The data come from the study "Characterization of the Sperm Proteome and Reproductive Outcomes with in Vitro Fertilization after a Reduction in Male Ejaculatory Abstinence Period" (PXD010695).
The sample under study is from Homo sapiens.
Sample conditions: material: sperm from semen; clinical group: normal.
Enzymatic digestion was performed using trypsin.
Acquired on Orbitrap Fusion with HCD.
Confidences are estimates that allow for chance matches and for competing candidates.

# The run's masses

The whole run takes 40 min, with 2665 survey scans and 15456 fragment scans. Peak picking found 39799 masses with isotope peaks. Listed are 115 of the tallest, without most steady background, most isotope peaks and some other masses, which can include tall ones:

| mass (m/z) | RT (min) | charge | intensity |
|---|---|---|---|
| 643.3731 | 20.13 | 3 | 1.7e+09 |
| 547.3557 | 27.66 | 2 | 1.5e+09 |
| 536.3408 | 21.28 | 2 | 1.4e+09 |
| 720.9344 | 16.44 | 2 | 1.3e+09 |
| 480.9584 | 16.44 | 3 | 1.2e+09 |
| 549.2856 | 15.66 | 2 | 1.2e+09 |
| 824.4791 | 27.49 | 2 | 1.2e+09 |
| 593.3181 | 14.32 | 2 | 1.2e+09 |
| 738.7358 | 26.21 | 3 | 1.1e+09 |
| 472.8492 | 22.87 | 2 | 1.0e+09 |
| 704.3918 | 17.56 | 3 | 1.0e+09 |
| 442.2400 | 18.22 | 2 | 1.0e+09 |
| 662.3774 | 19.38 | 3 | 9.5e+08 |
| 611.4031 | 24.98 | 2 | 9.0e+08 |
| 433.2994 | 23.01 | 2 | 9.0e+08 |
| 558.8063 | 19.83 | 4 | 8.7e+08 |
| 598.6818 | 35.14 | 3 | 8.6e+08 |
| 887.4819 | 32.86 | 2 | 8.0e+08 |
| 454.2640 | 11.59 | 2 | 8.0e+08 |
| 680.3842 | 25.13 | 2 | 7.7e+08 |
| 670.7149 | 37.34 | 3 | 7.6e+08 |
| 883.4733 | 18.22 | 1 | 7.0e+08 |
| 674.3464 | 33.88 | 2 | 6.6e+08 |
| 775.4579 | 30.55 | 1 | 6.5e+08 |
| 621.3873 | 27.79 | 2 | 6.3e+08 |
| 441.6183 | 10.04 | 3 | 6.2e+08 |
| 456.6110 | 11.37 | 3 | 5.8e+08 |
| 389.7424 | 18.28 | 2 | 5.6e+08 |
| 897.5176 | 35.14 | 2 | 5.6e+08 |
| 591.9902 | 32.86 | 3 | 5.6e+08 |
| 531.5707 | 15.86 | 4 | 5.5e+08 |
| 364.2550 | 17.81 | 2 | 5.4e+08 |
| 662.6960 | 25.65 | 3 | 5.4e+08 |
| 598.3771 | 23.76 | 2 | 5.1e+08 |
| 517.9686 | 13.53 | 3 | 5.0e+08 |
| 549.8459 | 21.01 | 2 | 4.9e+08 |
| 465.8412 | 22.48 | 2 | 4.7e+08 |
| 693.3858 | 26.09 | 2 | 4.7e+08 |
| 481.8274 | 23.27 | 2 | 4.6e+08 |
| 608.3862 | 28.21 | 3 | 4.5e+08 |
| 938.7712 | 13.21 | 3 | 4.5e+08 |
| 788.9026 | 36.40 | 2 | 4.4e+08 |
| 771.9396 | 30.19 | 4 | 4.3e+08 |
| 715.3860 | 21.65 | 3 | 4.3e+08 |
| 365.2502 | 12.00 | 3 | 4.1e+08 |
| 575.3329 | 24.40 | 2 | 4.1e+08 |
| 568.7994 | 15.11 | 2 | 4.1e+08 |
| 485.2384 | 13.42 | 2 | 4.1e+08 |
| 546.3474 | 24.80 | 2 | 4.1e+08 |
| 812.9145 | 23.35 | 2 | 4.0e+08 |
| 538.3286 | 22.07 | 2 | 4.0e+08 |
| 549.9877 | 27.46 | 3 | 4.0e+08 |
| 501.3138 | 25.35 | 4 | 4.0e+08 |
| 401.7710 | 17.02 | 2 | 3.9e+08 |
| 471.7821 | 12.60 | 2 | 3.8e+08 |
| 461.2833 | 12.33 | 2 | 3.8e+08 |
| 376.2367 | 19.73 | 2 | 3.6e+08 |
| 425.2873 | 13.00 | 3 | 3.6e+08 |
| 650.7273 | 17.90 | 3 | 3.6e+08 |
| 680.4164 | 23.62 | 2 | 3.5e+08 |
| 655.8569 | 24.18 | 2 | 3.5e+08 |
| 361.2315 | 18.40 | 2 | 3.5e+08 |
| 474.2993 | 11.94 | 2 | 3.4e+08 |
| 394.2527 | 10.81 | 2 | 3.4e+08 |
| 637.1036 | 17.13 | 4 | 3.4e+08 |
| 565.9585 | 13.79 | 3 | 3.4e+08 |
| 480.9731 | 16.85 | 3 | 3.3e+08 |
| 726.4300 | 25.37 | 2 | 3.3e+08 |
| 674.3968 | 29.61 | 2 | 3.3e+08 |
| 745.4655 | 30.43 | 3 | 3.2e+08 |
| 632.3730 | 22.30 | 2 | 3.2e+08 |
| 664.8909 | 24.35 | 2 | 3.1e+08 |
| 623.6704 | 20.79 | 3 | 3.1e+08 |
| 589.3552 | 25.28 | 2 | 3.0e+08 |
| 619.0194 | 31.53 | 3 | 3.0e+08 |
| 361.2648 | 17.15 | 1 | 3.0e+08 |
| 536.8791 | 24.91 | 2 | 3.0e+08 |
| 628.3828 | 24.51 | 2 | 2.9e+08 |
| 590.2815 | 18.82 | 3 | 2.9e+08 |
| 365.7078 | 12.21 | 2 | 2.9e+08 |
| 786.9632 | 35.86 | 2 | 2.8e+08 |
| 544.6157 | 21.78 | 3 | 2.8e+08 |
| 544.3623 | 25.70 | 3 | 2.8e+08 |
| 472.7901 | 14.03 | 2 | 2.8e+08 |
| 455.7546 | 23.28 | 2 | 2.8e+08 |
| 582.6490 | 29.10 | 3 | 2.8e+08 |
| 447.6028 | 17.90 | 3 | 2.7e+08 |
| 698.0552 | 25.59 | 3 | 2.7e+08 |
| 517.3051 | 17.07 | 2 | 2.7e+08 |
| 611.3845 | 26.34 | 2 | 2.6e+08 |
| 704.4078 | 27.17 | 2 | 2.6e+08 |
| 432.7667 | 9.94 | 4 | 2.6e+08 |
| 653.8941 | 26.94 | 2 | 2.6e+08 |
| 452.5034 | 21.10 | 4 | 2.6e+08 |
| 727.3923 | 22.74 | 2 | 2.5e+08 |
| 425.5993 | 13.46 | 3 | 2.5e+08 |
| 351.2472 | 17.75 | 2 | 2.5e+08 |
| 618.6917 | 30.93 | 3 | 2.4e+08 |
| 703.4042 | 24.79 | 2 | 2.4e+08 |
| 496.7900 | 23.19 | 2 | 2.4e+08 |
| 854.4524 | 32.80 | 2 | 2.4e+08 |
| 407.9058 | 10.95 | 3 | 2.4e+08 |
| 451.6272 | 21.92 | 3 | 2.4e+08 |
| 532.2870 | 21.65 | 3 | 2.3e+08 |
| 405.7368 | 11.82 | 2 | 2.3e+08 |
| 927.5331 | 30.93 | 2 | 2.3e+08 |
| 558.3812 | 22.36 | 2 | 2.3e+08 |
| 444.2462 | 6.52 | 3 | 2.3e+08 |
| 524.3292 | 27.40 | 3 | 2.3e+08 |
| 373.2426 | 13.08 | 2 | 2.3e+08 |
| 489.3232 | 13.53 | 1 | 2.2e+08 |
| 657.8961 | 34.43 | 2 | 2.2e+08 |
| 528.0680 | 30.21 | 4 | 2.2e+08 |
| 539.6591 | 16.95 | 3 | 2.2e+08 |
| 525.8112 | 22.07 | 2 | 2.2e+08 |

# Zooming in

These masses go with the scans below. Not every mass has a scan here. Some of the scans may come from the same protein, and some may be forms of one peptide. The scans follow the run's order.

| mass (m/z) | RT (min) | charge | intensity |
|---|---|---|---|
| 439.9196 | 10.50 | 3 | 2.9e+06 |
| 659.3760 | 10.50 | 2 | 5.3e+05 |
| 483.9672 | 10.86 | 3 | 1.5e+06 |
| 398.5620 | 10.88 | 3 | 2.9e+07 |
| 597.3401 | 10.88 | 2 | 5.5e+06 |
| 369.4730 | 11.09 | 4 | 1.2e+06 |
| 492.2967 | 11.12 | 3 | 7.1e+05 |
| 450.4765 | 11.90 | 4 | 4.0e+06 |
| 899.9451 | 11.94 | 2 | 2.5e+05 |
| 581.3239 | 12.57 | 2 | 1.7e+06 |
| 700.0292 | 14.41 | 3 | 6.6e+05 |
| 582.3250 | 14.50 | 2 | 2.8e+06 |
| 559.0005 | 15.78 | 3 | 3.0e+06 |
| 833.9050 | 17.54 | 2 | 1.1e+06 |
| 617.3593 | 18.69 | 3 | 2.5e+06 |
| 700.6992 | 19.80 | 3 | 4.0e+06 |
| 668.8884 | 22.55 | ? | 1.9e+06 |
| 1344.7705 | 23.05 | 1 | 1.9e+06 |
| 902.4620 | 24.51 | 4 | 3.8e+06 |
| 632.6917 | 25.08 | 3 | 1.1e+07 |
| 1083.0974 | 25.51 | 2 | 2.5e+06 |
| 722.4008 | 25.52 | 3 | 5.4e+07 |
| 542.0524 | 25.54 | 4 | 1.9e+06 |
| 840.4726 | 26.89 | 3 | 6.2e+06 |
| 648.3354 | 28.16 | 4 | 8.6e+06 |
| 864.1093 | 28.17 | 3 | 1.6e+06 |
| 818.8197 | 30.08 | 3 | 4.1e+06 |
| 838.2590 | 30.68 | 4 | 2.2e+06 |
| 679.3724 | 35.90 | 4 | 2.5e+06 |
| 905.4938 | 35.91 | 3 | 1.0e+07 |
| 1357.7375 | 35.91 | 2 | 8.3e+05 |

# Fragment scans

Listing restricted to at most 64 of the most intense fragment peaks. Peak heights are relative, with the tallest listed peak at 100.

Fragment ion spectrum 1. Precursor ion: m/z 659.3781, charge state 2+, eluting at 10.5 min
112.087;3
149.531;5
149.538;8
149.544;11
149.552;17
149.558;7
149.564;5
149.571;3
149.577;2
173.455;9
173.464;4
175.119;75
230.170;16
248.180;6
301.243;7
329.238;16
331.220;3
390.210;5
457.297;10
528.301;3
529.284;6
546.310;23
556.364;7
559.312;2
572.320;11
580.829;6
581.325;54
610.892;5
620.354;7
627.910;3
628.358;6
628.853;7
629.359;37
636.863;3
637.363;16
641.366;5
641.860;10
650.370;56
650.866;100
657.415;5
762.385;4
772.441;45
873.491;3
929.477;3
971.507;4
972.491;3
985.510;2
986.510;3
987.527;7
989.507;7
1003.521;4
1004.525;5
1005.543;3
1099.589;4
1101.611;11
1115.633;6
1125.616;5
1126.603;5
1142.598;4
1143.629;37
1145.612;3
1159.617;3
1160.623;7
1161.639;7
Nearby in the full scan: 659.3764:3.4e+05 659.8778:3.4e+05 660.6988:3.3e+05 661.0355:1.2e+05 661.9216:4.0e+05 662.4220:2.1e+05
Fragment matches: 112.09 (imm R-NH3) | 175.12 (y1) | 230.17 (tag ion) | 301.24 (a1) | 329.24 (b1) | 331.22 (y2) | 457.30 (b2) | 528.30 (y4-H2O) | 529.28 (y4-NH3) | 546.31 (y4) | 556.36 (b3) | 572.32 (b8++) | 650.37 (prec-H2O++) | 650.87 (prec-NH3++) | 657.42 (b4) | 762.39 (y6) | 772.44 (b5) | 873.49 (b6) | 971.51 (y8-H2O) | 972.49 (y8-NH3) | 987.53 (b7) | 989.51 (y8) | 1115.63 (a8) | 1125.62 (b8-H2O) | 1126.60 (b8-NH3) | 1143.63 (b8)
Peptide candidates:
- [TMT6plex]-VQVTDTNRR (99%)
Source protein: Exocyst complex component 6 (EXOC6, Q8TAG9)

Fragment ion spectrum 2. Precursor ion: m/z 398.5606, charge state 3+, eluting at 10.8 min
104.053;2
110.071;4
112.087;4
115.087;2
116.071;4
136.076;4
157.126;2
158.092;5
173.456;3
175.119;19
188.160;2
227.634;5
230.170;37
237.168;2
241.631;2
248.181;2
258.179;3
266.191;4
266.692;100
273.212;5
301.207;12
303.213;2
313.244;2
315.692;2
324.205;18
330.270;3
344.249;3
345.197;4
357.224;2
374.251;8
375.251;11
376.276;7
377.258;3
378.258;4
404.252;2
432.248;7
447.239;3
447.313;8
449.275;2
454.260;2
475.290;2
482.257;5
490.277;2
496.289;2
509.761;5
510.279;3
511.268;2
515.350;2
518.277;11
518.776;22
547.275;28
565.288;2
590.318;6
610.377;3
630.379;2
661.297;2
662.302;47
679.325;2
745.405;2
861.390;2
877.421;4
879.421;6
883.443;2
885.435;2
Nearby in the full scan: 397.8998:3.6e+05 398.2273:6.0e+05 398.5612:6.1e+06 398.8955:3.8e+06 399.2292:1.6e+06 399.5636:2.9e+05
Fragment matches: 104.05 (imm M) | 230.17 (tag ion) | 273.21 (a1) | 301.21 (b1) | 376.28 (y1) | 404.25 (a2) | 432.25 (b2) | 547.28 (b3) | 662.30 (b4)
Peptide candidates:
- [TMT6plex]-AMDDGVK[TMT6plex] (90%)
Source protein: Sorting nexin-9 (SNX9, Q9Y5X1)

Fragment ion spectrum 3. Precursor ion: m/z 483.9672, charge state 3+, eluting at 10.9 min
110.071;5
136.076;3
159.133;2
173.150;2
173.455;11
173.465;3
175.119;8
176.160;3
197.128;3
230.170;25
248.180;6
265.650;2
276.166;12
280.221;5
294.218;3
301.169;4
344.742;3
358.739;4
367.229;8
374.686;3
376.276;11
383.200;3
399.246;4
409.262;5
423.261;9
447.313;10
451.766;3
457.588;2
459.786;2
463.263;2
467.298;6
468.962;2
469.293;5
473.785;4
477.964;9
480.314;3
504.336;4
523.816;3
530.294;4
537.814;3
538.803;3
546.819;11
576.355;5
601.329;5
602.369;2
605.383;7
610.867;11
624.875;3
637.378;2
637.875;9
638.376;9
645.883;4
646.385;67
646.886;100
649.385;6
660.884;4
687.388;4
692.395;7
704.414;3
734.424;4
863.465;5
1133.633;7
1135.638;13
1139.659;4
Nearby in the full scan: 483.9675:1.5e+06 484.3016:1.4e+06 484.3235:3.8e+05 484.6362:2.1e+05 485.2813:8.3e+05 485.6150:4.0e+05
Fragment matches: 230.17 (tag ion) | 294.22 (b1++) | 358.74 (b2++) | 376.28 (y1) | 423.26 (b3++) | 451.77 (b4++) | 477.96 (prec-H2O+++) | 537.81 (b6++) | 605.38 (y4) | 734.42 (y5) | 863.47 (y6)
Peptide candidates:
- [TMT6plex]-K[TMT6plex]EEGATK[TMT6plex] (90%)
Source protein: Uncharacterized protein C6orf132 (C6orf132, Q5T0Z8)

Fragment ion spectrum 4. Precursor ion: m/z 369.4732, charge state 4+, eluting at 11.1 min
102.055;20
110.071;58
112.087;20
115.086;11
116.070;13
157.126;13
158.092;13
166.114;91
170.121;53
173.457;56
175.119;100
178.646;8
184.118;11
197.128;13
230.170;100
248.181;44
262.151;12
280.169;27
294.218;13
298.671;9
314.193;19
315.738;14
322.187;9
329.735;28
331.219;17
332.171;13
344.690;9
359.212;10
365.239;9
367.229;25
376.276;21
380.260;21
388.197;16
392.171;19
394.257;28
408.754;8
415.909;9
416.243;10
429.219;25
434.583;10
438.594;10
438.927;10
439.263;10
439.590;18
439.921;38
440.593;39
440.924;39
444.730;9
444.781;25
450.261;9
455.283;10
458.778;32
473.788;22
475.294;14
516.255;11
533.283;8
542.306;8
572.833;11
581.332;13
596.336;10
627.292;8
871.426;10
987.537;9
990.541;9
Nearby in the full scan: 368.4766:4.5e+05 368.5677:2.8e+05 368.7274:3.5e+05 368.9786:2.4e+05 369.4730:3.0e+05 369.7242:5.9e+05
Fragment matches: 102.06 (imm E) | 112.09 (imm R-NH3) | 158.09 (y1-NH3) | 166.11 (y2++) | 175.12 (y1) | 230.17 (tag ion) | 280.17 (y4++) | 294.22 (b1++) | 314.19 (y2-NH3) | 329.74 (b2++) | 331.22 (y2) | 344.69 (y5++) | 394.26 (b3++) | 429.22 (y3-NH3) | 444.73 (y7++) | 450.26 (b4-NH3++) | 458.78 (b4++) | 542.31 (y4-NH3) | 572.83 (b6++) | 871.43 (y7-NH3)
Peptide candidates:
- [TMT6plex]-K[TMT6plex]AEELDRR (99%)
Source protein: Secretory carrier-associated membrane protein 3 (SCAMP3, O14828)

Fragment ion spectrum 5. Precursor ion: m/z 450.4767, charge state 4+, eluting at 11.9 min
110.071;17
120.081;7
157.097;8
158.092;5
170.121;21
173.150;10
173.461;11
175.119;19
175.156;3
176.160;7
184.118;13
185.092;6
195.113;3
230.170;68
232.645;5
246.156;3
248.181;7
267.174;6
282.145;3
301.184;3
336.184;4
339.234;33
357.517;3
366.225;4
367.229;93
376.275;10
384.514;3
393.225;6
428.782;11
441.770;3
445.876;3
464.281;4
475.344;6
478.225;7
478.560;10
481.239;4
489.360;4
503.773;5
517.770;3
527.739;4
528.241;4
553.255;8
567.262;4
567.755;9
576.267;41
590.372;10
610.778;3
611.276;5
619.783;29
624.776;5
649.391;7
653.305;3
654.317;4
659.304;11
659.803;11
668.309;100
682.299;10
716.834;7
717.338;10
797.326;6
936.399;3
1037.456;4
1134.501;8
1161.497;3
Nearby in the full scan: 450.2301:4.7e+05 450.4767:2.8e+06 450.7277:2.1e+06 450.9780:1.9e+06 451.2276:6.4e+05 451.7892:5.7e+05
Fragment matches: 110.07 (imm H) | 120.08 (imm F) | 157.10 (PS-CO internal) | 158.09 (y1-NH3) | 175.12 (y1) | 184.12 (b1++) | 185.09 (PS internal) | 195.11 (PP internal) | 230.17 (tag ion) | 232.65 (b2++) | 246.16 (y2) | 282.15 (PPS internal) | 339.23 (a1) | 367.23 (b1) | 384.51 (y9+++) | 393.23 (y3) | 445.88 (y11+++) | 464.28 (b2) | 478.23 (y12+++) | 478.56 (y12+++ isotope) | 527.74 (y8++) | 528.24 (y8++ isotope) | 553.26 (y4) | 567.26 (y9-H2O++) | 567.76 (y9-NH3++) | 576.27 (y9++) | 610.78 (y10-H2O++) | 611.28 (y10-NH3++) | 619.78 (y10++) | 654.32 (PSPTRD internal) | 659.30 (y11-H2O++) | 659.80 (y11-H2O++ isotope) | 668.31 (y11++) | 682.30 (y5) | 716.83 (y12++) | 717.34 (y12++ isotope) | 797.33 (y6) | 936.40 (y7-NH3) | 1037.46 (y8-NH3) | 1134.50 (y9-NH3)
Peptide candidates:
- [TMT6plex]-HPPSPTRDEC[Carbamidomethyl]FAR (99%)
Source protein: Extracellular matrix protein 1 (ECM1, Q16610)

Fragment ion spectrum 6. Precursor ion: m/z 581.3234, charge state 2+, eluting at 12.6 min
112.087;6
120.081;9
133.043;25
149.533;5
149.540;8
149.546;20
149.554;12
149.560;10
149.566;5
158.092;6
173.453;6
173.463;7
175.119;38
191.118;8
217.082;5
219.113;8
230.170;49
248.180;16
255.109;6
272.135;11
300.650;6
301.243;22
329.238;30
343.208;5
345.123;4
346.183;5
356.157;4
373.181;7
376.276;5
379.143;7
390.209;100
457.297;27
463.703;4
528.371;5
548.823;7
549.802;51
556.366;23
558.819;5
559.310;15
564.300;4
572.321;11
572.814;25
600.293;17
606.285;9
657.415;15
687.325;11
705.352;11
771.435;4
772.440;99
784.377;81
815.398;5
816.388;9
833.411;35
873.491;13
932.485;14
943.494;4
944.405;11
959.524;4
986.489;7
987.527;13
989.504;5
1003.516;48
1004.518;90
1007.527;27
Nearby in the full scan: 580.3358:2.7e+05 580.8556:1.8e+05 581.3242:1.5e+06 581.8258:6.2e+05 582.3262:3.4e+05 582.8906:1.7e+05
Against scan 1, the neutral mass is about 156.11 Da lighter. The peaks in common include scan 1's b1, b2, b3, b4, b5, b6, b7 and y1. Shifted by that mass: that scan's y4 to 390.21 (y3 here), y6 to 606.29 (y5 here), y8 to 833.41 (y7 here).
Fragment matches: 112.09 (imm R-NH3) | 158.09 (y1-NH3) | 175.12 (y1) | 217.08 (TD internal) | 230.17 (tag ion) | 272.14 (y2-NH3) | 301.24 (a1) | 329.24 (b1) | 373.18 (y3-NH3) | 390.21 (y3) | 457.30 (b2) | 528.37 (a3) | 556.37 (b3) | 572.32 (prec-H2O++) | 572.81 (prec-NH3++) | 606.29 (y5) | 657.42 (b4) | 705.35 (y6) | 772.44 (b5) | 815.40 (y7-H2O) | 816.39 (y7-NH3) | 833.41 (y7) | 873.49 (b6) | 987.53 (b7)
Peptide candidates:
- [TMT6plex]-VQVTDTNR (99%)
Source protein: Exocyst complex component 6 (EXOC6, Q8TAG9)

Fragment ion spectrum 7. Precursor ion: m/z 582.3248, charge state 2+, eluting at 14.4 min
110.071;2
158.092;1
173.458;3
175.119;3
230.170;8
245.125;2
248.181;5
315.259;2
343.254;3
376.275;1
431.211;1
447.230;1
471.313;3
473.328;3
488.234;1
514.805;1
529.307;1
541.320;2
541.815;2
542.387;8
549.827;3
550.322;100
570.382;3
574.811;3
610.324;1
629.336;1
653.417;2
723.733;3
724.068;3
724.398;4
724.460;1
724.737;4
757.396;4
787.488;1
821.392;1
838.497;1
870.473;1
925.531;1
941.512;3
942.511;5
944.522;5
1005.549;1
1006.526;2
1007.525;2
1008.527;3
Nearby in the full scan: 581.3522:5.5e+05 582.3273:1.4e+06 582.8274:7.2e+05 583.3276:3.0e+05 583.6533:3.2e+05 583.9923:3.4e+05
Fragment matches: 158.09 (y1-NH3) | 175.12 (y1) | 230.17 (tag ion) | 245.13 (y2-NH3) | 315.26 (a1) | 343.25 (b1) | 447.23 (y4) | 471.31 (b2) | 542.39 (a3) | 550.32 (prec-CH4SO++) | 570.38 (b3) | 629.34 (y6-CH4SO) | 653.42 (b4-CH4SO) | 724.46 (b5-CH4SO) | 757.40 (y7-CH4SO) | 821.39 (y7) | 838.50 (b6-CH4SO) | 925.53 (b7-CH4SO)
Peptide candidates:
- [TMT6plex]-LQVM[Oxidation]ANSR (90%)
Source protein: Lysine--tRNA ligase (KARS1, Q15046)

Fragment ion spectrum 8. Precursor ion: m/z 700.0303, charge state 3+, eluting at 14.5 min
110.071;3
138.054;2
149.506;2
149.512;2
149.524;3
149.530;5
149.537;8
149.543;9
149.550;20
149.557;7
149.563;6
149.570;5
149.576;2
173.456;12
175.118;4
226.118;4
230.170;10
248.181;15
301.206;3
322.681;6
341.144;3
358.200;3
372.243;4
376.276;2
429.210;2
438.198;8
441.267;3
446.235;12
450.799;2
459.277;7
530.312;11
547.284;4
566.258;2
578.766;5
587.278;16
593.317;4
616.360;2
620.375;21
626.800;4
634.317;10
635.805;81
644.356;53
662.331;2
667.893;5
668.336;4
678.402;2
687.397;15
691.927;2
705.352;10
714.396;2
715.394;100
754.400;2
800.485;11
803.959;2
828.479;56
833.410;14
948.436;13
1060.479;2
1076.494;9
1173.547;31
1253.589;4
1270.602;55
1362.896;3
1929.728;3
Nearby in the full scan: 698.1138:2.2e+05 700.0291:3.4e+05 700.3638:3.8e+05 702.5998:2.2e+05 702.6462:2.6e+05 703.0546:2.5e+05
Fragment matches: 175.12 (y1) | 226.12 (PQ internal) | 230.17 (tag ion) | 301.21 (b1) | 341.14 (PQD internal) | 372.24 (b2) | 429.21 (y4-NH3) | 438.20 (PPQD internal) | 441.27 (b3-H2O) | 446.24 (y4) | 459.28 (b3) | 530.31 (b4) | 547.28 (y5) | 566.26 (PPQDQ internal) | 578.77 (y11-NH3++) | 587.28 (y11++) | 616.36 (a5) | 626.80 (y12-H2O++) | 634.32 (y6) | 635.81 (y12++) | 644.36 (b5) | 687.40 (a6) | 705.35 (y7) | 715.39 (b6) | 800.49 (a7) | 828.48 (b7) | 833.41 (y8) | 948.44 (y9) | 1076.49 (y10) | 1173.55 (y11) | 1270.60 (y12)
Peptide candidates:
- [TMT6plex]-AASANALPPQDQASTPSSR (99%)
Source protein: Outer dynein arm-docking complex subunit 3 (ODAD3, A5D8V7)

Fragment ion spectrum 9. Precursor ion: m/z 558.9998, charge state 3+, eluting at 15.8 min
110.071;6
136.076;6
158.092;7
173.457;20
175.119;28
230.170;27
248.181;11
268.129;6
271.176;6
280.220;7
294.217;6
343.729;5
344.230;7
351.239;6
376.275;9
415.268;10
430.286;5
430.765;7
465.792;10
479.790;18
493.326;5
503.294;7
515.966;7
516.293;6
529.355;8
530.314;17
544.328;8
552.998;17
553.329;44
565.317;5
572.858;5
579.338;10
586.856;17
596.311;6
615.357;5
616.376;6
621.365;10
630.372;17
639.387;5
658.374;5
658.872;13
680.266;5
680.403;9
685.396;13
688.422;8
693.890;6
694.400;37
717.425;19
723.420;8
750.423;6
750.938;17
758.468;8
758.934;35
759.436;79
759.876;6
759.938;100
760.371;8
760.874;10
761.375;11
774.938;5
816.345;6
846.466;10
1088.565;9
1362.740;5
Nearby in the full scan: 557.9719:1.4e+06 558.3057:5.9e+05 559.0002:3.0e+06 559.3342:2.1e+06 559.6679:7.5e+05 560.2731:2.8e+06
Fragment matches: 158.09 (y1-NH3) | 175.12 (y1) | 230.17 (tag ion) | 271.18 (y2-NH3) | 294.22 (b1++) | 351.24 (b2++) | 415.27 (b3++) | 479.79 (b4++) | 503.29 (y4) | 530.31 (b5++) | 553.00 (prec-H2O+++) | 553.33 (prec-NH3+++) | 586.86 (b6++) | 616.38 (y5) | 621.37 (b7-H2O++) | 630.37 (b7++) | 685.40 (b8-H2O++) | 694.40 (b8++) | 717.43 (y6) | 750.94 (b9++) | 846.47 (y7) | 1088.57 (y9)
Peptide candidates:
- [TMT6plex]-K[TMT6plex]NQETISQLR (99%)
Source protein: Outer dynein arm-docking complex subunit 3 (ODAD3, A5D8V7)

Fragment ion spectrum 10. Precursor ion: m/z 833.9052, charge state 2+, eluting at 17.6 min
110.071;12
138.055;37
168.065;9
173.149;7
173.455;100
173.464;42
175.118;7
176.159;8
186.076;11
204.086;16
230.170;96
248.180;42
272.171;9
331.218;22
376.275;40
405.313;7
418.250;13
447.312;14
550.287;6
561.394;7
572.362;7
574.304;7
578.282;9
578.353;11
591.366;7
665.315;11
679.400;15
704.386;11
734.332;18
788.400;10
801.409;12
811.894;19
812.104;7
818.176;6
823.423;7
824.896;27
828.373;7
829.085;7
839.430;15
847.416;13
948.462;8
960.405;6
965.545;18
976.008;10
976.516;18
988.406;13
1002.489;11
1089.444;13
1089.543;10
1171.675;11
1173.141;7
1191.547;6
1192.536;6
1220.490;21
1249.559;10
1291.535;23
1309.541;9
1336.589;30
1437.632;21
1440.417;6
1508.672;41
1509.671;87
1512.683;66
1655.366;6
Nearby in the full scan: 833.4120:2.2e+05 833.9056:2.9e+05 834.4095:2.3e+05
Fragment matches: 230.17 (tag ion) | 331.22 (b1) | 376.28 (y1) | 418.25 (b2) | 447.31 (y2) | 550.29 (a3) | 578.28 (b3) | 578.35 (y3) | 665.32 (b4) | 679.40 (y4) | 824.90 (prec-H2O++) | 828.37 (b5) | 839.43 (y5) | 960.41 (a6) | 988.41 (b6) | 1002.49 (y6) | 1089.44 (b7) | 1220.49 (b8) | 1249.56 (y8) | 1291.54 (b9) | 1336.59 (y9)
Peptide candidates:
- [TMT6plex]-TSC[Carbamidomethyl]SYC[Carbamidomethyl]TMAK[TMT6plex] (99%)
Source protein: Glutaredoxin-2, mitochondrial (GLRX2, Q9NS18)

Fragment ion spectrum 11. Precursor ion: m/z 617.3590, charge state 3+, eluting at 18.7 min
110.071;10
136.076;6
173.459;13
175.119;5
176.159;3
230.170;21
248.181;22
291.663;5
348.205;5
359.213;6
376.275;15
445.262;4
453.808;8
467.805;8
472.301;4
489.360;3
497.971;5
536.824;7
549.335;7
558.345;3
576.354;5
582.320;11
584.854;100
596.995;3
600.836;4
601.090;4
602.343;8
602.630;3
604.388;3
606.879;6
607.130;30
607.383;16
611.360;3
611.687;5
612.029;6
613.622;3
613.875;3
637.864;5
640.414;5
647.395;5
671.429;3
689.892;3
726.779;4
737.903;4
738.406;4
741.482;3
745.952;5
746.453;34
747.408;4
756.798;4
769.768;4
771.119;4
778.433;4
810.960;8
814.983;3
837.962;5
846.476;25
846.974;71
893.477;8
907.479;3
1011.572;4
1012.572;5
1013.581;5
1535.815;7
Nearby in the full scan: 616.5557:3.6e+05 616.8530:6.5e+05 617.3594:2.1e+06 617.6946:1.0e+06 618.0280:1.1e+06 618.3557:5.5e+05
Fragment matches: 230.17 (tag ion) | 359.21 (b1) | 376.28 (y1) | 472.30 (b2) | 536.82 (b5++) | 558.35 (a3) | 576.35 (y3) | 602.34 (b6++) | 611.36 (prec-H2O+++) | 611.69 (prec-NH3+++) | 637.86 (b7++) | 647.40 (y4) | 689.89 (y8++) | 737.90 (b9++) | 738.41 (b9++ isotope) | 778.43 (y5) | 907.48 (y6)
Peptide candidates:
- [TMT6plex]-ELNK[TMT6plex]EMAAEK[TMT6plex] (90%)
Source protein: Ribosome-binding protein 1 (RRBP1, Q9P2E9)

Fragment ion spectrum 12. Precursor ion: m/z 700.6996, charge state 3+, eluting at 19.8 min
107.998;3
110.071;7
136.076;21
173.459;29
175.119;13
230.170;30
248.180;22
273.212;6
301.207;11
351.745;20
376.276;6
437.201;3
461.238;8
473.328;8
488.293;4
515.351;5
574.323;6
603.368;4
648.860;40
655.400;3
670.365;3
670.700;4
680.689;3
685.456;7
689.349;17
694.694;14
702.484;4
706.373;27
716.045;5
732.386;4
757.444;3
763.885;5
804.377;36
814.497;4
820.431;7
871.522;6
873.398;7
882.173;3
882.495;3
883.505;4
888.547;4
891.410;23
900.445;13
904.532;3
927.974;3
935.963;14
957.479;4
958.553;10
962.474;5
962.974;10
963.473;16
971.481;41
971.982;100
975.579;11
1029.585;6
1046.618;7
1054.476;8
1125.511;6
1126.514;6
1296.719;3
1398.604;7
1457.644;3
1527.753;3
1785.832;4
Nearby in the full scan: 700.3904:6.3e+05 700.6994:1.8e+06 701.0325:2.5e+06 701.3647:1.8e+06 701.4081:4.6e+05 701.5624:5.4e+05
Fragment matches: 136.08 (imm Y) | 175.12 (y1) | 230.17 (tag ion) | 273.21 (a1) | 301.21 (b1) | 351.75 (y4++) | 461.24 (b2) | 488.29 (y7++) | 515.35 (y2-NH3) | 574.32 (b3) | 648.86 (y10++) | 685.46 (y4-NH3) | 689.35 (b4) | 694.69 (prec-H2O+++) | 702.48 (y4) | 706.37 (y11++) | 763.89 (y12++) | 804.38 (b5) | 814.50 (y5-NH3) | 820.43 (y13++) | 871.52 (y6-NH3) | 873.40 (b6-H2O) | 888.55 (y6) | 891.41 (b6) | 900.45 (y14++) | 958.55 (y7-NH3) | 975.58 (y7) | 1029.59 (y8-NH3) | 1046.62 (y8) | 1054.48 (b7) | 1125.51 (b8) | 1126.51 (b8 isotope) | 1296.72 (y10) | 1398.60 (b11)
Peptide candidates:
- [TMT6plex]-AC[Carbamidomethyl]LDDSYASGEGLK[TMT6plex]R (99%)
Source protein: IQ motif and SEC7 domain-containing protein 1 (IQSEC1, Q6DN90)

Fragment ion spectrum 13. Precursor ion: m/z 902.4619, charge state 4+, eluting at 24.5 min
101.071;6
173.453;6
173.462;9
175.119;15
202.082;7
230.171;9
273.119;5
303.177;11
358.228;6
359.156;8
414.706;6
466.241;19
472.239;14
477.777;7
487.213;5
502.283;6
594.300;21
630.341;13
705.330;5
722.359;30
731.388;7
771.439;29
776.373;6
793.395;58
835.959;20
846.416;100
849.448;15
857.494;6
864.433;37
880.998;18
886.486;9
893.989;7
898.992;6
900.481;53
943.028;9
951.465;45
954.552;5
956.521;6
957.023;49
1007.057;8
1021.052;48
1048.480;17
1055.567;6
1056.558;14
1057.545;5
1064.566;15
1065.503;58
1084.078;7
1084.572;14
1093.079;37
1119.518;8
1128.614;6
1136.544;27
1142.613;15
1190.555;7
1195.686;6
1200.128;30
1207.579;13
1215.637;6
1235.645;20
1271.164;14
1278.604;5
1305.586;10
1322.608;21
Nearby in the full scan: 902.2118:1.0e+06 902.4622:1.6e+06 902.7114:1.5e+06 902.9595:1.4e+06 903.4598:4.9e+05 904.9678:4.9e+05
Fragment matches: -
Peptide candidates: none found

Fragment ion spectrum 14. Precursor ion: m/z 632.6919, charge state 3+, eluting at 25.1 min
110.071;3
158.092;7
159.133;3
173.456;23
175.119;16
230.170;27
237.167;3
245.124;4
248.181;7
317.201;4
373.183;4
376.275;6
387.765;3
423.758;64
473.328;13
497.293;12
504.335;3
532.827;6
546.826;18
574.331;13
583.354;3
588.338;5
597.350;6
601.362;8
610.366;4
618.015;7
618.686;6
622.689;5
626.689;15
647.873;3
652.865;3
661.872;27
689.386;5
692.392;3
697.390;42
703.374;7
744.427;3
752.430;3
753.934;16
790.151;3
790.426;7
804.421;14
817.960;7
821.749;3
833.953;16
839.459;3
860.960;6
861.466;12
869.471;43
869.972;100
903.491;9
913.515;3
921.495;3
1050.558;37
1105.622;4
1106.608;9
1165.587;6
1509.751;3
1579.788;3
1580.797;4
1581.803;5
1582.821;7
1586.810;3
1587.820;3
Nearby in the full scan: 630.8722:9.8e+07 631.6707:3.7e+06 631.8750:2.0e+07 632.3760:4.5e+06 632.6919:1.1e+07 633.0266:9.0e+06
Fragment matches: 158.09 (y1-NH3) | 175.12 (y1) | 230.17 (tag ion) | 245.12 (y2-NH3) | 317.20 (b1) | 373.18 (y3-NH3) | 423.76 (b4++) | 497.29 (b5++) | 546.83 (b6++) | 574.33 (y5) | 597.35 (b7++) | 626.69 (prec-H2O+++) | 652.87 (b8-H2O++) | 661.87 (b8++) | 697.39 (b9++) | 703.37 (y6) | 753.93 (b10++) | 804.42 (y7) | 817.96 (b11++) | 903.49 (y8) | 1050.56 (y9) | 1165.59 (y10)
Peptide candidates:
- [TMT6plex]-SGK[TMT6plex]DFVTEALQSR (99%)
Source protein: Phosphomevalonate kinase (PMVK, Q15126)

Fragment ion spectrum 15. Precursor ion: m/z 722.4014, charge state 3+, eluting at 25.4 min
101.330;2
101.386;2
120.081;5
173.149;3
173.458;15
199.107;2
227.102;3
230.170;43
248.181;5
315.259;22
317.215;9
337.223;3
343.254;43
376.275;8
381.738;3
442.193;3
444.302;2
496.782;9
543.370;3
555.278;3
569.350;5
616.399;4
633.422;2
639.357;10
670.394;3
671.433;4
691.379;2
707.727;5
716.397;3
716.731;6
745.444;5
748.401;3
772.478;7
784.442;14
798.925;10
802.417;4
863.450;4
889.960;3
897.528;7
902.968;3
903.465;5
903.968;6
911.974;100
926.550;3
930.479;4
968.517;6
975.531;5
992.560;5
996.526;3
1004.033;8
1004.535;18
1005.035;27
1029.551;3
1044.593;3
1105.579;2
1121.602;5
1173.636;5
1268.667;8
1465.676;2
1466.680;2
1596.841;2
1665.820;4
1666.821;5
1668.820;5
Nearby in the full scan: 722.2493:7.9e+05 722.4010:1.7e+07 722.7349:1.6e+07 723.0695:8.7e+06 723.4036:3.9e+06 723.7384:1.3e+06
Fragment matches: 120.08 (imm F) | 199.11 (PE-CO internal) | 227.10 (PE internal) | 230.17 (tag ion) | 315.26 (a1) | 317.22 (y3++) | 343.25 (b1) | 376.28 (y1) | 381.74 (y4++) | 442.19 (PETN internal) | 496.78 (y6++) | 555.28 (PETNL internal) | 569.35 (b3) | 616.40 (y3-NH3) | 633.42 (y3) | 670.39 (b4) | 691.38 (y9++) | 716.40 (prec-H2O+++) | 716.73 (prec-NH3+++) | 745.44 (y4-NH3) | 748.40 (y10++) | 784.44 (b5) | 798.93 (y11++) | 863.45 (y12++) | 897.53 (b6) | 902.97 (y13-H2O++) | 903.47 (y13-NH3++) | 903.97 (y13-NH3++ isotope) | 911.97 (y13++) | 975.53 (y6-NH3) | 992.56 (y6) | 1044.59 (b7) | 1121.60 (y7) | 1173.64 (b8) | 1268.67 (y8) | 1596.84 (y11)
Peptide candidates:
- [TMT6plex]-LPETNLFETEETRK[TMT6plex] (99%)
Source protein: Lysine--tRNA ligase (KARS1, Q15046)

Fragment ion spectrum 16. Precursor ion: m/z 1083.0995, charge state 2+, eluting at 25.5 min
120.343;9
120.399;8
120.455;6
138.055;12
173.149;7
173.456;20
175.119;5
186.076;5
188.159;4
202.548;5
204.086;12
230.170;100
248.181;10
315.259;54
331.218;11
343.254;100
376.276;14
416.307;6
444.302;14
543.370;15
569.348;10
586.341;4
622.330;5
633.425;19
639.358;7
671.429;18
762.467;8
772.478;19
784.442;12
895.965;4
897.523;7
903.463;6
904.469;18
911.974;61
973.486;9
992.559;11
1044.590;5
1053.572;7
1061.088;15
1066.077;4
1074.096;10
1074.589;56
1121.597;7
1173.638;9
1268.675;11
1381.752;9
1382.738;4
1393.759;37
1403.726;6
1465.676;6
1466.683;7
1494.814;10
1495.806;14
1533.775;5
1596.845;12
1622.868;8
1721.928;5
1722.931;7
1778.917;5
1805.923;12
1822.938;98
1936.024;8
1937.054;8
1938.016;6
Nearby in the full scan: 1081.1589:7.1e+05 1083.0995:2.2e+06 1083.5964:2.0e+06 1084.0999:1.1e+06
The same neutral mass as scan 15, in a different charge state and at about the same time. Shared peaks include that scan's b8, y1, y3, y6, y7, y8, y11 and y13++.
Fragment matches: 230.17 (tag ion) | 315.26 (a1) | 343.25 (b1) | 376.28 (y1) | 569.35 (b3) | 633.43 (y3) | 762.47 (y4) | 784.44 (b5) | 897.52 (b6) | 903.46 (y13-NH3++) | 911.97 (y13++) | 992.56 (y6) | 1044.59 (b7) | 1074.10 (prec-H2O++) | 1074.59 (prec-NH3++) | 1121.60 (y7) | 1173.64 (b8) | 1268.68 (y8) | 1381.75 (y9) | 1403.73 (b10) | 1495.81 (y10) | 1596.85 (y11) | 1805.92 (y13-NH3) | 1822.94 (y13)
Peptide candidates:
- [TMT6plex]-LPETNLFETEETRK[TMT6plex] (99%)
Source protein: Lysine--tRNA ligase (KARS1, Q15046)

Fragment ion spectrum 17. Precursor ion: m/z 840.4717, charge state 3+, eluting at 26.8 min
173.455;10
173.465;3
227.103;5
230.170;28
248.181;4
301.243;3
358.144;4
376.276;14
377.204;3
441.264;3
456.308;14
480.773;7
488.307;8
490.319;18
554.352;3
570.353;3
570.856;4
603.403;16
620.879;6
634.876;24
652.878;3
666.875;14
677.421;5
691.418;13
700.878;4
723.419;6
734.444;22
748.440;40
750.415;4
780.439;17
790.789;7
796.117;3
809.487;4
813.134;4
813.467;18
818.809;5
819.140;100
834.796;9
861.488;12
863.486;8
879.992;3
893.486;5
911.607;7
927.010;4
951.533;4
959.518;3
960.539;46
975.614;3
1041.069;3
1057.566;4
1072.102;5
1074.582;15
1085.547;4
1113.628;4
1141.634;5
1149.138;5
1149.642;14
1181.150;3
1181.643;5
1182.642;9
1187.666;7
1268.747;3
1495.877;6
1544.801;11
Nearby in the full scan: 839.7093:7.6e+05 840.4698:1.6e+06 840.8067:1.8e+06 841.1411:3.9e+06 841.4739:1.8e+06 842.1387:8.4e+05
Fragment matches: 230.17 (tag ion) | 358.14 (PME internal) | 376.28 (y1) | 377.20 (b1) | 441.26 (b2-CH4SO) | 480.77 (y6++) | 488.31 (b4++) | 490.32 (y2) | 554.35 (b3-CH4SO) | 603.40 (y3) | 666.88 (b7++) | 723.42 (b8++) | 734.44 (y4) | 780.44 (b9++) | 819.14 (prec-CH4SO+++) | 834.80 (prec-NH3+++) | 863.49 (y5) | 893.49 (b11++) | 911.61 (b4-CH4SO) | 951.53 (y12++) | 960.54 (y6) | 975.61 (b4) | 1072.10 (y14++) | 1074.58 (y7) | 1187.67 (y8) | 1268.75 (b7-CH4SO) | 1495.88 (b9-CH4SO) | 1544.80 (y11)
Peptide candidates:
- [TMT6plex]-M[Oxidation]QLK[TMT6plex]PMEINPEMLNK[TMT6plex] (99%)
Source protein: Ubiquitin carboxyl-terminal hydrolase isozyme L1 (UCHL1, P09936)

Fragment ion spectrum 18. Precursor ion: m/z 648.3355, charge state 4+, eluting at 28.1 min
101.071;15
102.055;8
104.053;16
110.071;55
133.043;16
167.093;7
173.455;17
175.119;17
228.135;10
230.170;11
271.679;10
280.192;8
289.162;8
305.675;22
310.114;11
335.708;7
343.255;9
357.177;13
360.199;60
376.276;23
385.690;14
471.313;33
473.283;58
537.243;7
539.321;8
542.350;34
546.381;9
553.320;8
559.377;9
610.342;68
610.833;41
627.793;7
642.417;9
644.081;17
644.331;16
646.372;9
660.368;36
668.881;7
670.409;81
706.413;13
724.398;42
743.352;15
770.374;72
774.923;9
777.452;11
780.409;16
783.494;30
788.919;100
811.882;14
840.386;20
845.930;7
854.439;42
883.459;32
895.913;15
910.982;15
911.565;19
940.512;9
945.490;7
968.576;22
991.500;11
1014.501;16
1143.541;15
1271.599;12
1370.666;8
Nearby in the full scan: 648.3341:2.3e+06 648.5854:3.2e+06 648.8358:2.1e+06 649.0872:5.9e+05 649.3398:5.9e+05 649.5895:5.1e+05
Fragment matches: 101.07 (imm Q) | 102.06 (imm E) | 104.05 (imm M) | 110.07 (imm H) | 133.04 (imm C(cam)) | 175.12 (y1) | 228.14 (VQ internal) | 230.17 (tag ion) | 289.16 (y2) | 305.68 (y5++) | 310.11 (GHD internal) | 343.26 (b1) | 357.18 (VQE internal) | 360.20 (y3) | 385.69 (y6++) | 471.31 (b2) | 473.28 (y4) | 542.35 (b3) | 553.32 (b8++) | 610.34 (y5) | 610.83 (b9++) | 627.79 (y10-NH3++) | 642.42 (a4) | 644.08 (prec-NH3++++) | 644.33 (prec-NH3++++ isotope) | 660.37 (b10++) | 670.41 (b4) | 724.40 (b11++) | 743.35 (y12++) | 770.37 (y6) | 780.41 (b12-NH3++) | 783.49 (b5) | 788.92 (b12++) | 811.88 (y13++) | 840.39 (y14++) | 845.93 (b13-NH3++) | 854.44 (b13++) | 883.46 (y7) | 895.91 (y15-NH3++) | 910.98 (b14++) | 968.58 (b7) | 1014.50 (y8) | 1143.54 (y9) | 1271.60 (y10) | 1370.67 (y11)
Peptide candidates:
- [TMT6plex]-LQAQLQGHDVQEMLC[Carbamidomethyl]HIANR (99%)
Source protein: Outer dynein arm-docking complex subunit 3 (ODAD3, A5D8V7)

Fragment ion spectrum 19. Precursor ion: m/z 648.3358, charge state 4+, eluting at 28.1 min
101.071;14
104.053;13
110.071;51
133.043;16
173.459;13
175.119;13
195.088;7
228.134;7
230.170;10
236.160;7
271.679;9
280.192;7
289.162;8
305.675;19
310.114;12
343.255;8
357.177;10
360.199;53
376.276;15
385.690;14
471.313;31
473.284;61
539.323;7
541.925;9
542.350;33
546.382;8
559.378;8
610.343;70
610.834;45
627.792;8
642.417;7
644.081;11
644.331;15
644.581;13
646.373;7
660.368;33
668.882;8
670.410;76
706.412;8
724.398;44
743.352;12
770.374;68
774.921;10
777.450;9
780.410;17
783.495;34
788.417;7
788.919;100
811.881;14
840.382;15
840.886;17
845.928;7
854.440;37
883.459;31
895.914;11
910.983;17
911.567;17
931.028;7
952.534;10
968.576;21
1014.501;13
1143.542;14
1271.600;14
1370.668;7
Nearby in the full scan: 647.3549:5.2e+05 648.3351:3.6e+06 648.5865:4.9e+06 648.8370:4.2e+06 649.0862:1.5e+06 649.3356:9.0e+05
Same precursor as scan 18 and at about the same time. Recurring here: that scan's y6++, y7, y8, y9, y10, y11, y12++ and y13++.
Fragment matches: 101.07 (imm Q) | 104.05 (imm M) | 110.07 (imm H) | 133.04 (imm C(cam)) | 175.12 (y1) | 195.09 (GH internal) | 228.13 (VQ internal) | 230.17 (tag ion) | 289.16 (y2) | 305.68 (y5++) | 310.11 (GHD internal) | 343.26 (b1) | 357.18 (VQE internal) | 360.20 (y3) | 385.69 (y6++) | 471.31 (b2) | 473.28 (y4) | 542.35 (b3) | 610.34 (y5) | 610.83 (b9++) | 627.79 (y10-NH3++) | 642.42 (a4) | 644.08 (prec-NH3++++) | 644.33 (prec-NH3++++ isotope) | 644.58 (prec-NH3++++ 2nd isotope) | 660.37 (b10++) | 670.41 (b4) | 724.40 (b11++) | 743.35 (y12++) | 770.37 (y6) | 780.41 (b12-NH3++) | 783.50 (b5) | 788.92 (b12++) | 811.88 (y13++) | 845.93 (b13-NH3++) | 854.44 (b13++) | 883.46 (y7) | 895.91 (y15-NH3++) | 910.98 (b14++) | 968.58 (b7) | 1014.50 (y8) | 1143.54 (y9) | 1271.60 (y10) | 1370.67 (y11)
Peptide candidates:
- [TMT6plex]-LQAQLQGHDVQEMLC[Carbamidomethyl]HIANR (99%)
Source protein: Outer dynein arm-docking complex subunit 3 (ODAD3, A5D8V7)

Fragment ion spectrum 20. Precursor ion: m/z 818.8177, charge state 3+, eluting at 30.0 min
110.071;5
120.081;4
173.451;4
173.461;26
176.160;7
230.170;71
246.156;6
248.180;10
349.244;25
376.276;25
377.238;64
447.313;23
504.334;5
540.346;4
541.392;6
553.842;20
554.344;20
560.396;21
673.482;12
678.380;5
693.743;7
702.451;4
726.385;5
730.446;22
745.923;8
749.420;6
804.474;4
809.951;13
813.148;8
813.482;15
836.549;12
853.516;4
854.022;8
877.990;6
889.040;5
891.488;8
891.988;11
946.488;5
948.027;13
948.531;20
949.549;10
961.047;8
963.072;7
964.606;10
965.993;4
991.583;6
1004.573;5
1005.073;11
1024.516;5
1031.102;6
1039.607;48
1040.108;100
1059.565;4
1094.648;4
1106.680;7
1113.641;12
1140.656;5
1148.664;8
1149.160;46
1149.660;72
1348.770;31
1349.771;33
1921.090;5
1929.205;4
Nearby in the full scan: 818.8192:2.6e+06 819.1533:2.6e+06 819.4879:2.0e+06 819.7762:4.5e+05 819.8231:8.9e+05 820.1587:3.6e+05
Fragment matches: 120.08 (imm F) | 230.17 (tag ion) | 349.24 (a1) | 376.28 (y1) | 377.24 (b1) | 447.31 (y2) | 553.84 (b6++) | 554.34 (b6++ isotope) | 560.40 (y3) | 673.48 (y4) | 678.38 (b4) | 730.45 (PGFAK[TMT6plex] internal) | 745.92 (b10++) | 749.42 (b5) | 809.95 (b11++) | 813.15 (prec-NH3+++) | 813.48 (prec-NH3+++ isotope) | 836.55 (y5) | 853.52 (y11++) | 854.02 (y11++ isotope) | 889.04 (y12++) | 891.49 (b12++) | 891.99 (b12++ isotope) | 948.03 (b13++) | 948.53 (b13++ isotope) | 964.61 (y6) | 1004.57 (b14++) | 1005.07 (b14++ isotope) | 1039.61 (y15++) | 1040.11 (y15++ isotope) | 1106.68 (b6) | 1348.77 (y10) | 1349.77 (y10 isotope)
Peptide candidates:
- [TMT6plex]-FPGFAK[TMT6plex]PGTEQYLLAK[TMT6plex] (99%)
Source protein: Sorting nexin-9 (SNX9, Q9Y5X1)

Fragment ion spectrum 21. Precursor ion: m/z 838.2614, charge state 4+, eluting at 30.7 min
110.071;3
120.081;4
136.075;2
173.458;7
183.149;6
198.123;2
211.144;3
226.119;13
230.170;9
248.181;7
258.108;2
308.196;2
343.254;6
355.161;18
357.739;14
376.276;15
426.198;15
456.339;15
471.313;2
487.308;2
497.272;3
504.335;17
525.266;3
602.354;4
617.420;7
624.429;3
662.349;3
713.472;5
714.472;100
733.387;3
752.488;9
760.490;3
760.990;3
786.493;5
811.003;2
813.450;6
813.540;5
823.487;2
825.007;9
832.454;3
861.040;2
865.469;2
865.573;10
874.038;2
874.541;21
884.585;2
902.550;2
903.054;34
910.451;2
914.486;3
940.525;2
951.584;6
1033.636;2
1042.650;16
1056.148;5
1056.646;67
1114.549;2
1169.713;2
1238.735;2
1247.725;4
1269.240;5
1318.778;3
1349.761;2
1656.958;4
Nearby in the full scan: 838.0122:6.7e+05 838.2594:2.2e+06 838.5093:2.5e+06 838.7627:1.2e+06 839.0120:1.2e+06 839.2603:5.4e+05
Fragment matches: 183.15 (LP-CO internal) | 198.12 (PQ-CO internal) | 211.14 (LP internal) | 226.12 (PQ internal) | 230.17 (tag ion) | 258.11 (QE internal) | 308.20 (PPL internal) | 343.25 (b1) | 355.16 (PQE internal) | 357.74 (y4++) | 376.28 (y1) | 426.20 (PQEA internal) | 456.34 (b2) | 487.31 (y2-NH3) | 504.34 (y2) | 525.27 (PQEAV internal) | 617.42 (y3) | 624.43 (b4) | 662.35 (PPLPQE internal) | 714.47 (y4) | 752.49 (b5) | 760.49 (b10++) | 760.99 (b10++ isotope) | 813.54 (y5) | 825.01 (b11++) | 865.57 (b6) | 874.54 (b12++) | 884.59 (y6) | 903.05 (b13++) | 951.58 (b14++) | 1056.65 (b16++) | 1238.74 (y9) | 1269.24 (b20++) | 1318.78 (b21++)
Peptide candidates:
- [TMT6plex]-LLPAQLPAEK[TMT6plex]EVGPPLPQEAVPLQK[TMT6plex] (99%)
Source protein: Extracellular matrix protein 1 (ECM1, Q16610)

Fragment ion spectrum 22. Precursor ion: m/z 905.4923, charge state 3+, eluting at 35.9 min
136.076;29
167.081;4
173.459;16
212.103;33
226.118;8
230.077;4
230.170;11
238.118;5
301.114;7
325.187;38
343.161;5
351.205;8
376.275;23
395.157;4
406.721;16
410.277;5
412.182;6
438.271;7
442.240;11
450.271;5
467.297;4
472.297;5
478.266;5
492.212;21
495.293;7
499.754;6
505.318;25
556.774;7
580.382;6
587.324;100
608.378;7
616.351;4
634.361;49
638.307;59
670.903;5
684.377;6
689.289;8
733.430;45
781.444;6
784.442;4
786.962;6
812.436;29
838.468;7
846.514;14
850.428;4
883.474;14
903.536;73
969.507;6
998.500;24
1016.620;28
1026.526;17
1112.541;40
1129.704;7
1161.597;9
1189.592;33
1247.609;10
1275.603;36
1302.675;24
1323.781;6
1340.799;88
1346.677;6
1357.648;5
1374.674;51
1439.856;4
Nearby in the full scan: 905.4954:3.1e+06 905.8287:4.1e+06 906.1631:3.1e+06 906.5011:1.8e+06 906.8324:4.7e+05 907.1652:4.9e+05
Fragment matches: 136.08 (imm Y) | 212.10 (PN internal) | 226.12 (PQ internal) | 230.08 (DN internal) | 230.17 (tag ion) | 301.11 (ADN internal) | 325.19 (PNL internal) | 376.28 (y1) | 412.18 (DPQA internal) | 438.27 (PNLL internal) | 472.30 (b2) | 492.21 (DNYV internal) | 495.29 (PNLLG internal) | 505.32 (y2) | 587.32 (b3) | 608.38 (PNLLGL internal) | 616.35 (y3-H2O) | 634.36 (y3) | 670.90 (y10++) | 684.38 (b4) | 689.29 (PQADNY internal) | 733.43 (y4) | 784.44 (a5) | 812.44 (b5) | 846.51 (y5) | 883.47 (b6) | 903.54 (y6) | 998.50 (b7) | 1016.62 (y7) | 1112.54 (b8) | 1129.70 (y8) | 1247.61 (a9) | 1275.60 (b9) | 1323.78 (y10-NH3) | 1340.80 (y10) | 1346.68 (a10) | 1357.65 (b10-NH3) | 1374.67 (b10) | 1439.86 (y11)
Peptide candidates:
- [TMT6plex]-ELDPQADNYVPNLLGLVEEK[TMT6plex] (99%)
Source protein: Outer dynein arm-docking complex subunit 3 (ODAD3, A5D8V7)

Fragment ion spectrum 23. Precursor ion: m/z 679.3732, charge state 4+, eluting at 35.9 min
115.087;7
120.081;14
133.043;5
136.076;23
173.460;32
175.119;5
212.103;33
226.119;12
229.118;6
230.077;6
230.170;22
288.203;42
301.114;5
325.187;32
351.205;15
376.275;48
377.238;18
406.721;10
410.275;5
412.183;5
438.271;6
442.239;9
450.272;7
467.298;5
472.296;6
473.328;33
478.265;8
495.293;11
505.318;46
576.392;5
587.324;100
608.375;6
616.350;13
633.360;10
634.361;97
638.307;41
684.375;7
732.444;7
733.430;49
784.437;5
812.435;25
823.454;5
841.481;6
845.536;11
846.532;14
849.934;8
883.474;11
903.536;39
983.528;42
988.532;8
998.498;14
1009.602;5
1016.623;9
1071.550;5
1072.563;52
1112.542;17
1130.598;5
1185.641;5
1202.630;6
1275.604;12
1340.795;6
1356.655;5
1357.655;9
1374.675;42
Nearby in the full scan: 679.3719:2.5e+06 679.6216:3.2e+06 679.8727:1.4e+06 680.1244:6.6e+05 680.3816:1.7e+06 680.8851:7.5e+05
Same neutral mass as scan 22, at another charge and at about the same time. Shared peaks include that scan's b10, y1, y2, y3, y4, y6, y7 and y10.
Fragment matches: 136.08 (imm Y) | 212.10 (PN internal) | 226.12 (PQ internal) | 229.12 (LD internal) | 230.08 (DN internal) | 230.17 (tag ion) | 301.11 (ADN internal) | 325.19 (PNL internal) | 376.28 (y1) | 412.18 (DPQA internal) | 438.27 (PNLL internal) | 472.30 (b2) | 495.29 (PNLLG internal) | 505.32 (y2) | 587.32 (b3) | 608.38 (PNLLGL internal) | 616.35 (y3-H2O) | 634.36 (y3) | 684.38 (b4) | 733.43 (y4) | 784.44 (a5) | 812.44 (b5) | 883.47 (b6) | 903.54 (y6) | 998.50 (b7) | 1016.62 (y7) | 1112.54 (b8) | 1275.60 (b9) | 1340.80 (y10) | 1356.66 (b10-H2O) | 1357.66 (b10-NH3) | 1374.68 (b10)
Peptide candidates:
- [TMT6plex]-ELDPQADNYVPNLLGLVEEK[TMT6plex] (99%)
Source protein: Outer dynein arm-docking complex subunit 3 (ODAD3, A5D8V7)

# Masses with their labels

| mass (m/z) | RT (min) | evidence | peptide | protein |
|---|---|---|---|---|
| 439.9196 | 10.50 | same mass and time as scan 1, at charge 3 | [TMT6plex]-VQVTDTNRR | EXOC6 |
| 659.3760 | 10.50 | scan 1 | [TMT6plex]-VQVTDTNRR | EXOC6 |
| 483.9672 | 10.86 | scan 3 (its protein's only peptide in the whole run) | [TMT6plex]-K[TMT6plex]EEGATK[TMT6plex] | C6orf132 (rests on one peptide) |
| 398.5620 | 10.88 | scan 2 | [TMT6plex]-AMDDGVK[TMT6plex] | SNX9 |
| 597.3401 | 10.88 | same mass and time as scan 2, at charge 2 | [TMT6plex]-AMDDGVK[TMT6plex] | SNX9 |
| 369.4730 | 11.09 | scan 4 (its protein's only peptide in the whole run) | [TMT6plex]-K[TMT6plex]AEELDRR | SCAMP3 (rests on one peptide) |
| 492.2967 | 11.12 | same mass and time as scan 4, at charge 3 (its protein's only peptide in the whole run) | [TMT6plex]-K[TMT6plex]AEELDRR | SCAMP3 (rests on one peptide) |
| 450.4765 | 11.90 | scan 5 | [TMT6plex]-HPPSPTRDEC[Carbamidomethyl]FAR | ECM1 |
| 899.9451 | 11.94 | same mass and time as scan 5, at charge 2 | [TMT6plex]-HPPSPTRDEC[Carbamidomethyl]FAR | ECM1 |
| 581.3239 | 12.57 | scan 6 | [TMT6plex]-VQVTDTNR | EXOC6 |
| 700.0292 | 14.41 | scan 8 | [TMT6plex]-AASANALPPQDQASTPSSR | ODAD3 |
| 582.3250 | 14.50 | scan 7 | [TMT6plex]-LQVM[Oxidation]ANSR | KARS1 |
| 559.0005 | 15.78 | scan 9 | [TMT6plex]-K[TMT6plex]NQETISQLR | ODAD3 |
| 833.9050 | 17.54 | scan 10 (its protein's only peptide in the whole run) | [TMT6plex]-TSC[Carbamidomethyl]SYC[Carbamidomethyl]TMAK[TMT6plex] | GLRX2 (rests on one peptide) |
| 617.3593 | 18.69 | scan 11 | [TMT6plex]-ELNK[TMT6plex]EMAAEK[TMT6plex] | RRBP1 |
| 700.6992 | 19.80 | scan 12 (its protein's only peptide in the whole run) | [TMT6plex]-AC[Carbamidomethyl]LDDSYASGEGLK[TMT6plex]R | IQSEC1 (rests on one peptide) |
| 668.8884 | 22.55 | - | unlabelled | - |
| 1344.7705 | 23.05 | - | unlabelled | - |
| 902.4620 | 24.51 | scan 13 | unlabelled | - |
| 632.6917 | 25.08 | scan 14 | [TMT6plex]-SGK[TMT6plex]DFVTEALQSR | PMVK |
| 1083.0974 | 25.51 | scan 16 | [TMT6plex]-LPETNLFETEETRK[TMT6plex] | KARS1 |
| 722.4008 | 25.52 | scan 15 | [TMT6plex]-LPETNLFETEETRK[TMT6plex] | KARS1 |
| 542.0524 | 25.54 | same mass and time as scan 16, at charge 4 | [TMT6plex]-LPETNLFETEETRK[TMT6plex] | KARS1 |
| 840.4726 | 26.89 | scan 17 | [TMT6plex]-M[Oxidation]QLK[TMT6plex]PMEINPEMLNK[TMT6plex] | UCHL1 |
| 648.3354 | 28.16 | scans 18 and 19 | [TMT6plex]-LQAQLQGHDVQEMLC[Carbamidomethyl]HIANR | ODAD3 |
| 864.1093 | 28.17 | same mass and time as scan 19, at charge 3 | [TMT6plex]-LQAQLQGHDVQEMLC[Carbamidomethyl]HIANR | ODAD3 |
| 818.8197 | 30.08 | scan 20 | [TMT6plex]-FPGFAK[TMT6plex]PGTEQYLLAK[TMT6plex] | SNX9 |
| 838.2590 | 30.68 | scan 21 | [TMT6plex]-LLPAQLPAEK[TMT6plex]EVGPPLPQEAVPLQK[TMT6plex] | ECM1 |
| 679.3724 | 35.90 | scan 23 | [TMT6plex]-ELDPQADNYVPNLLGLVEEK[TMT6plex] | ODAD3 |
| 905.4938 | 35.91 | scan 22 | [TMT6plex]-ELDPQADNYVPNLLGLVEEK[TMT6plex] | ODAD3 |
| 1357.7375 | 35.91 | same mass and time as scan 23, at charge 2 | [TMT6plex]-ELDPQADNYVPNLLGLVEEK[TMT6plex] | ODAD3 |

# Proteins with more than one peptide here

- Scans 1 and 6: 2 peptides of Exocyst complex component 6 (EXOC6, Q8TAG9). These scans cover residues 92-100 of its 804 residues.
- Scans 2 and 20: 2 peptides of Sorting nexin-9 (SNX9, Q9Y5X1). These scans cover residues 208-223 and 408-414 of its 595 residues.
- Scans 5 and 21: 2 peptides of Extracellular matrix protein 1 (ECM1, Q16610). These scans cover residues 91-115 and 386-398 of its 540 residues.
- Scans 7, 15 and 16: 2 peptides of Lysine--tRNA ligase (KARS1, Q15046). These scans cover residues 154-161 and 408-421 of its 597 residues.
- Scans 8, 9, 18, 19, 22 and 23: 4 peptides of Outer dynein arm-docking complex subunit 3 (ODAD3, A5D8V7). These scans cover residues 8-26, 98-107, 487-506 and 510-529 of its 595 residues.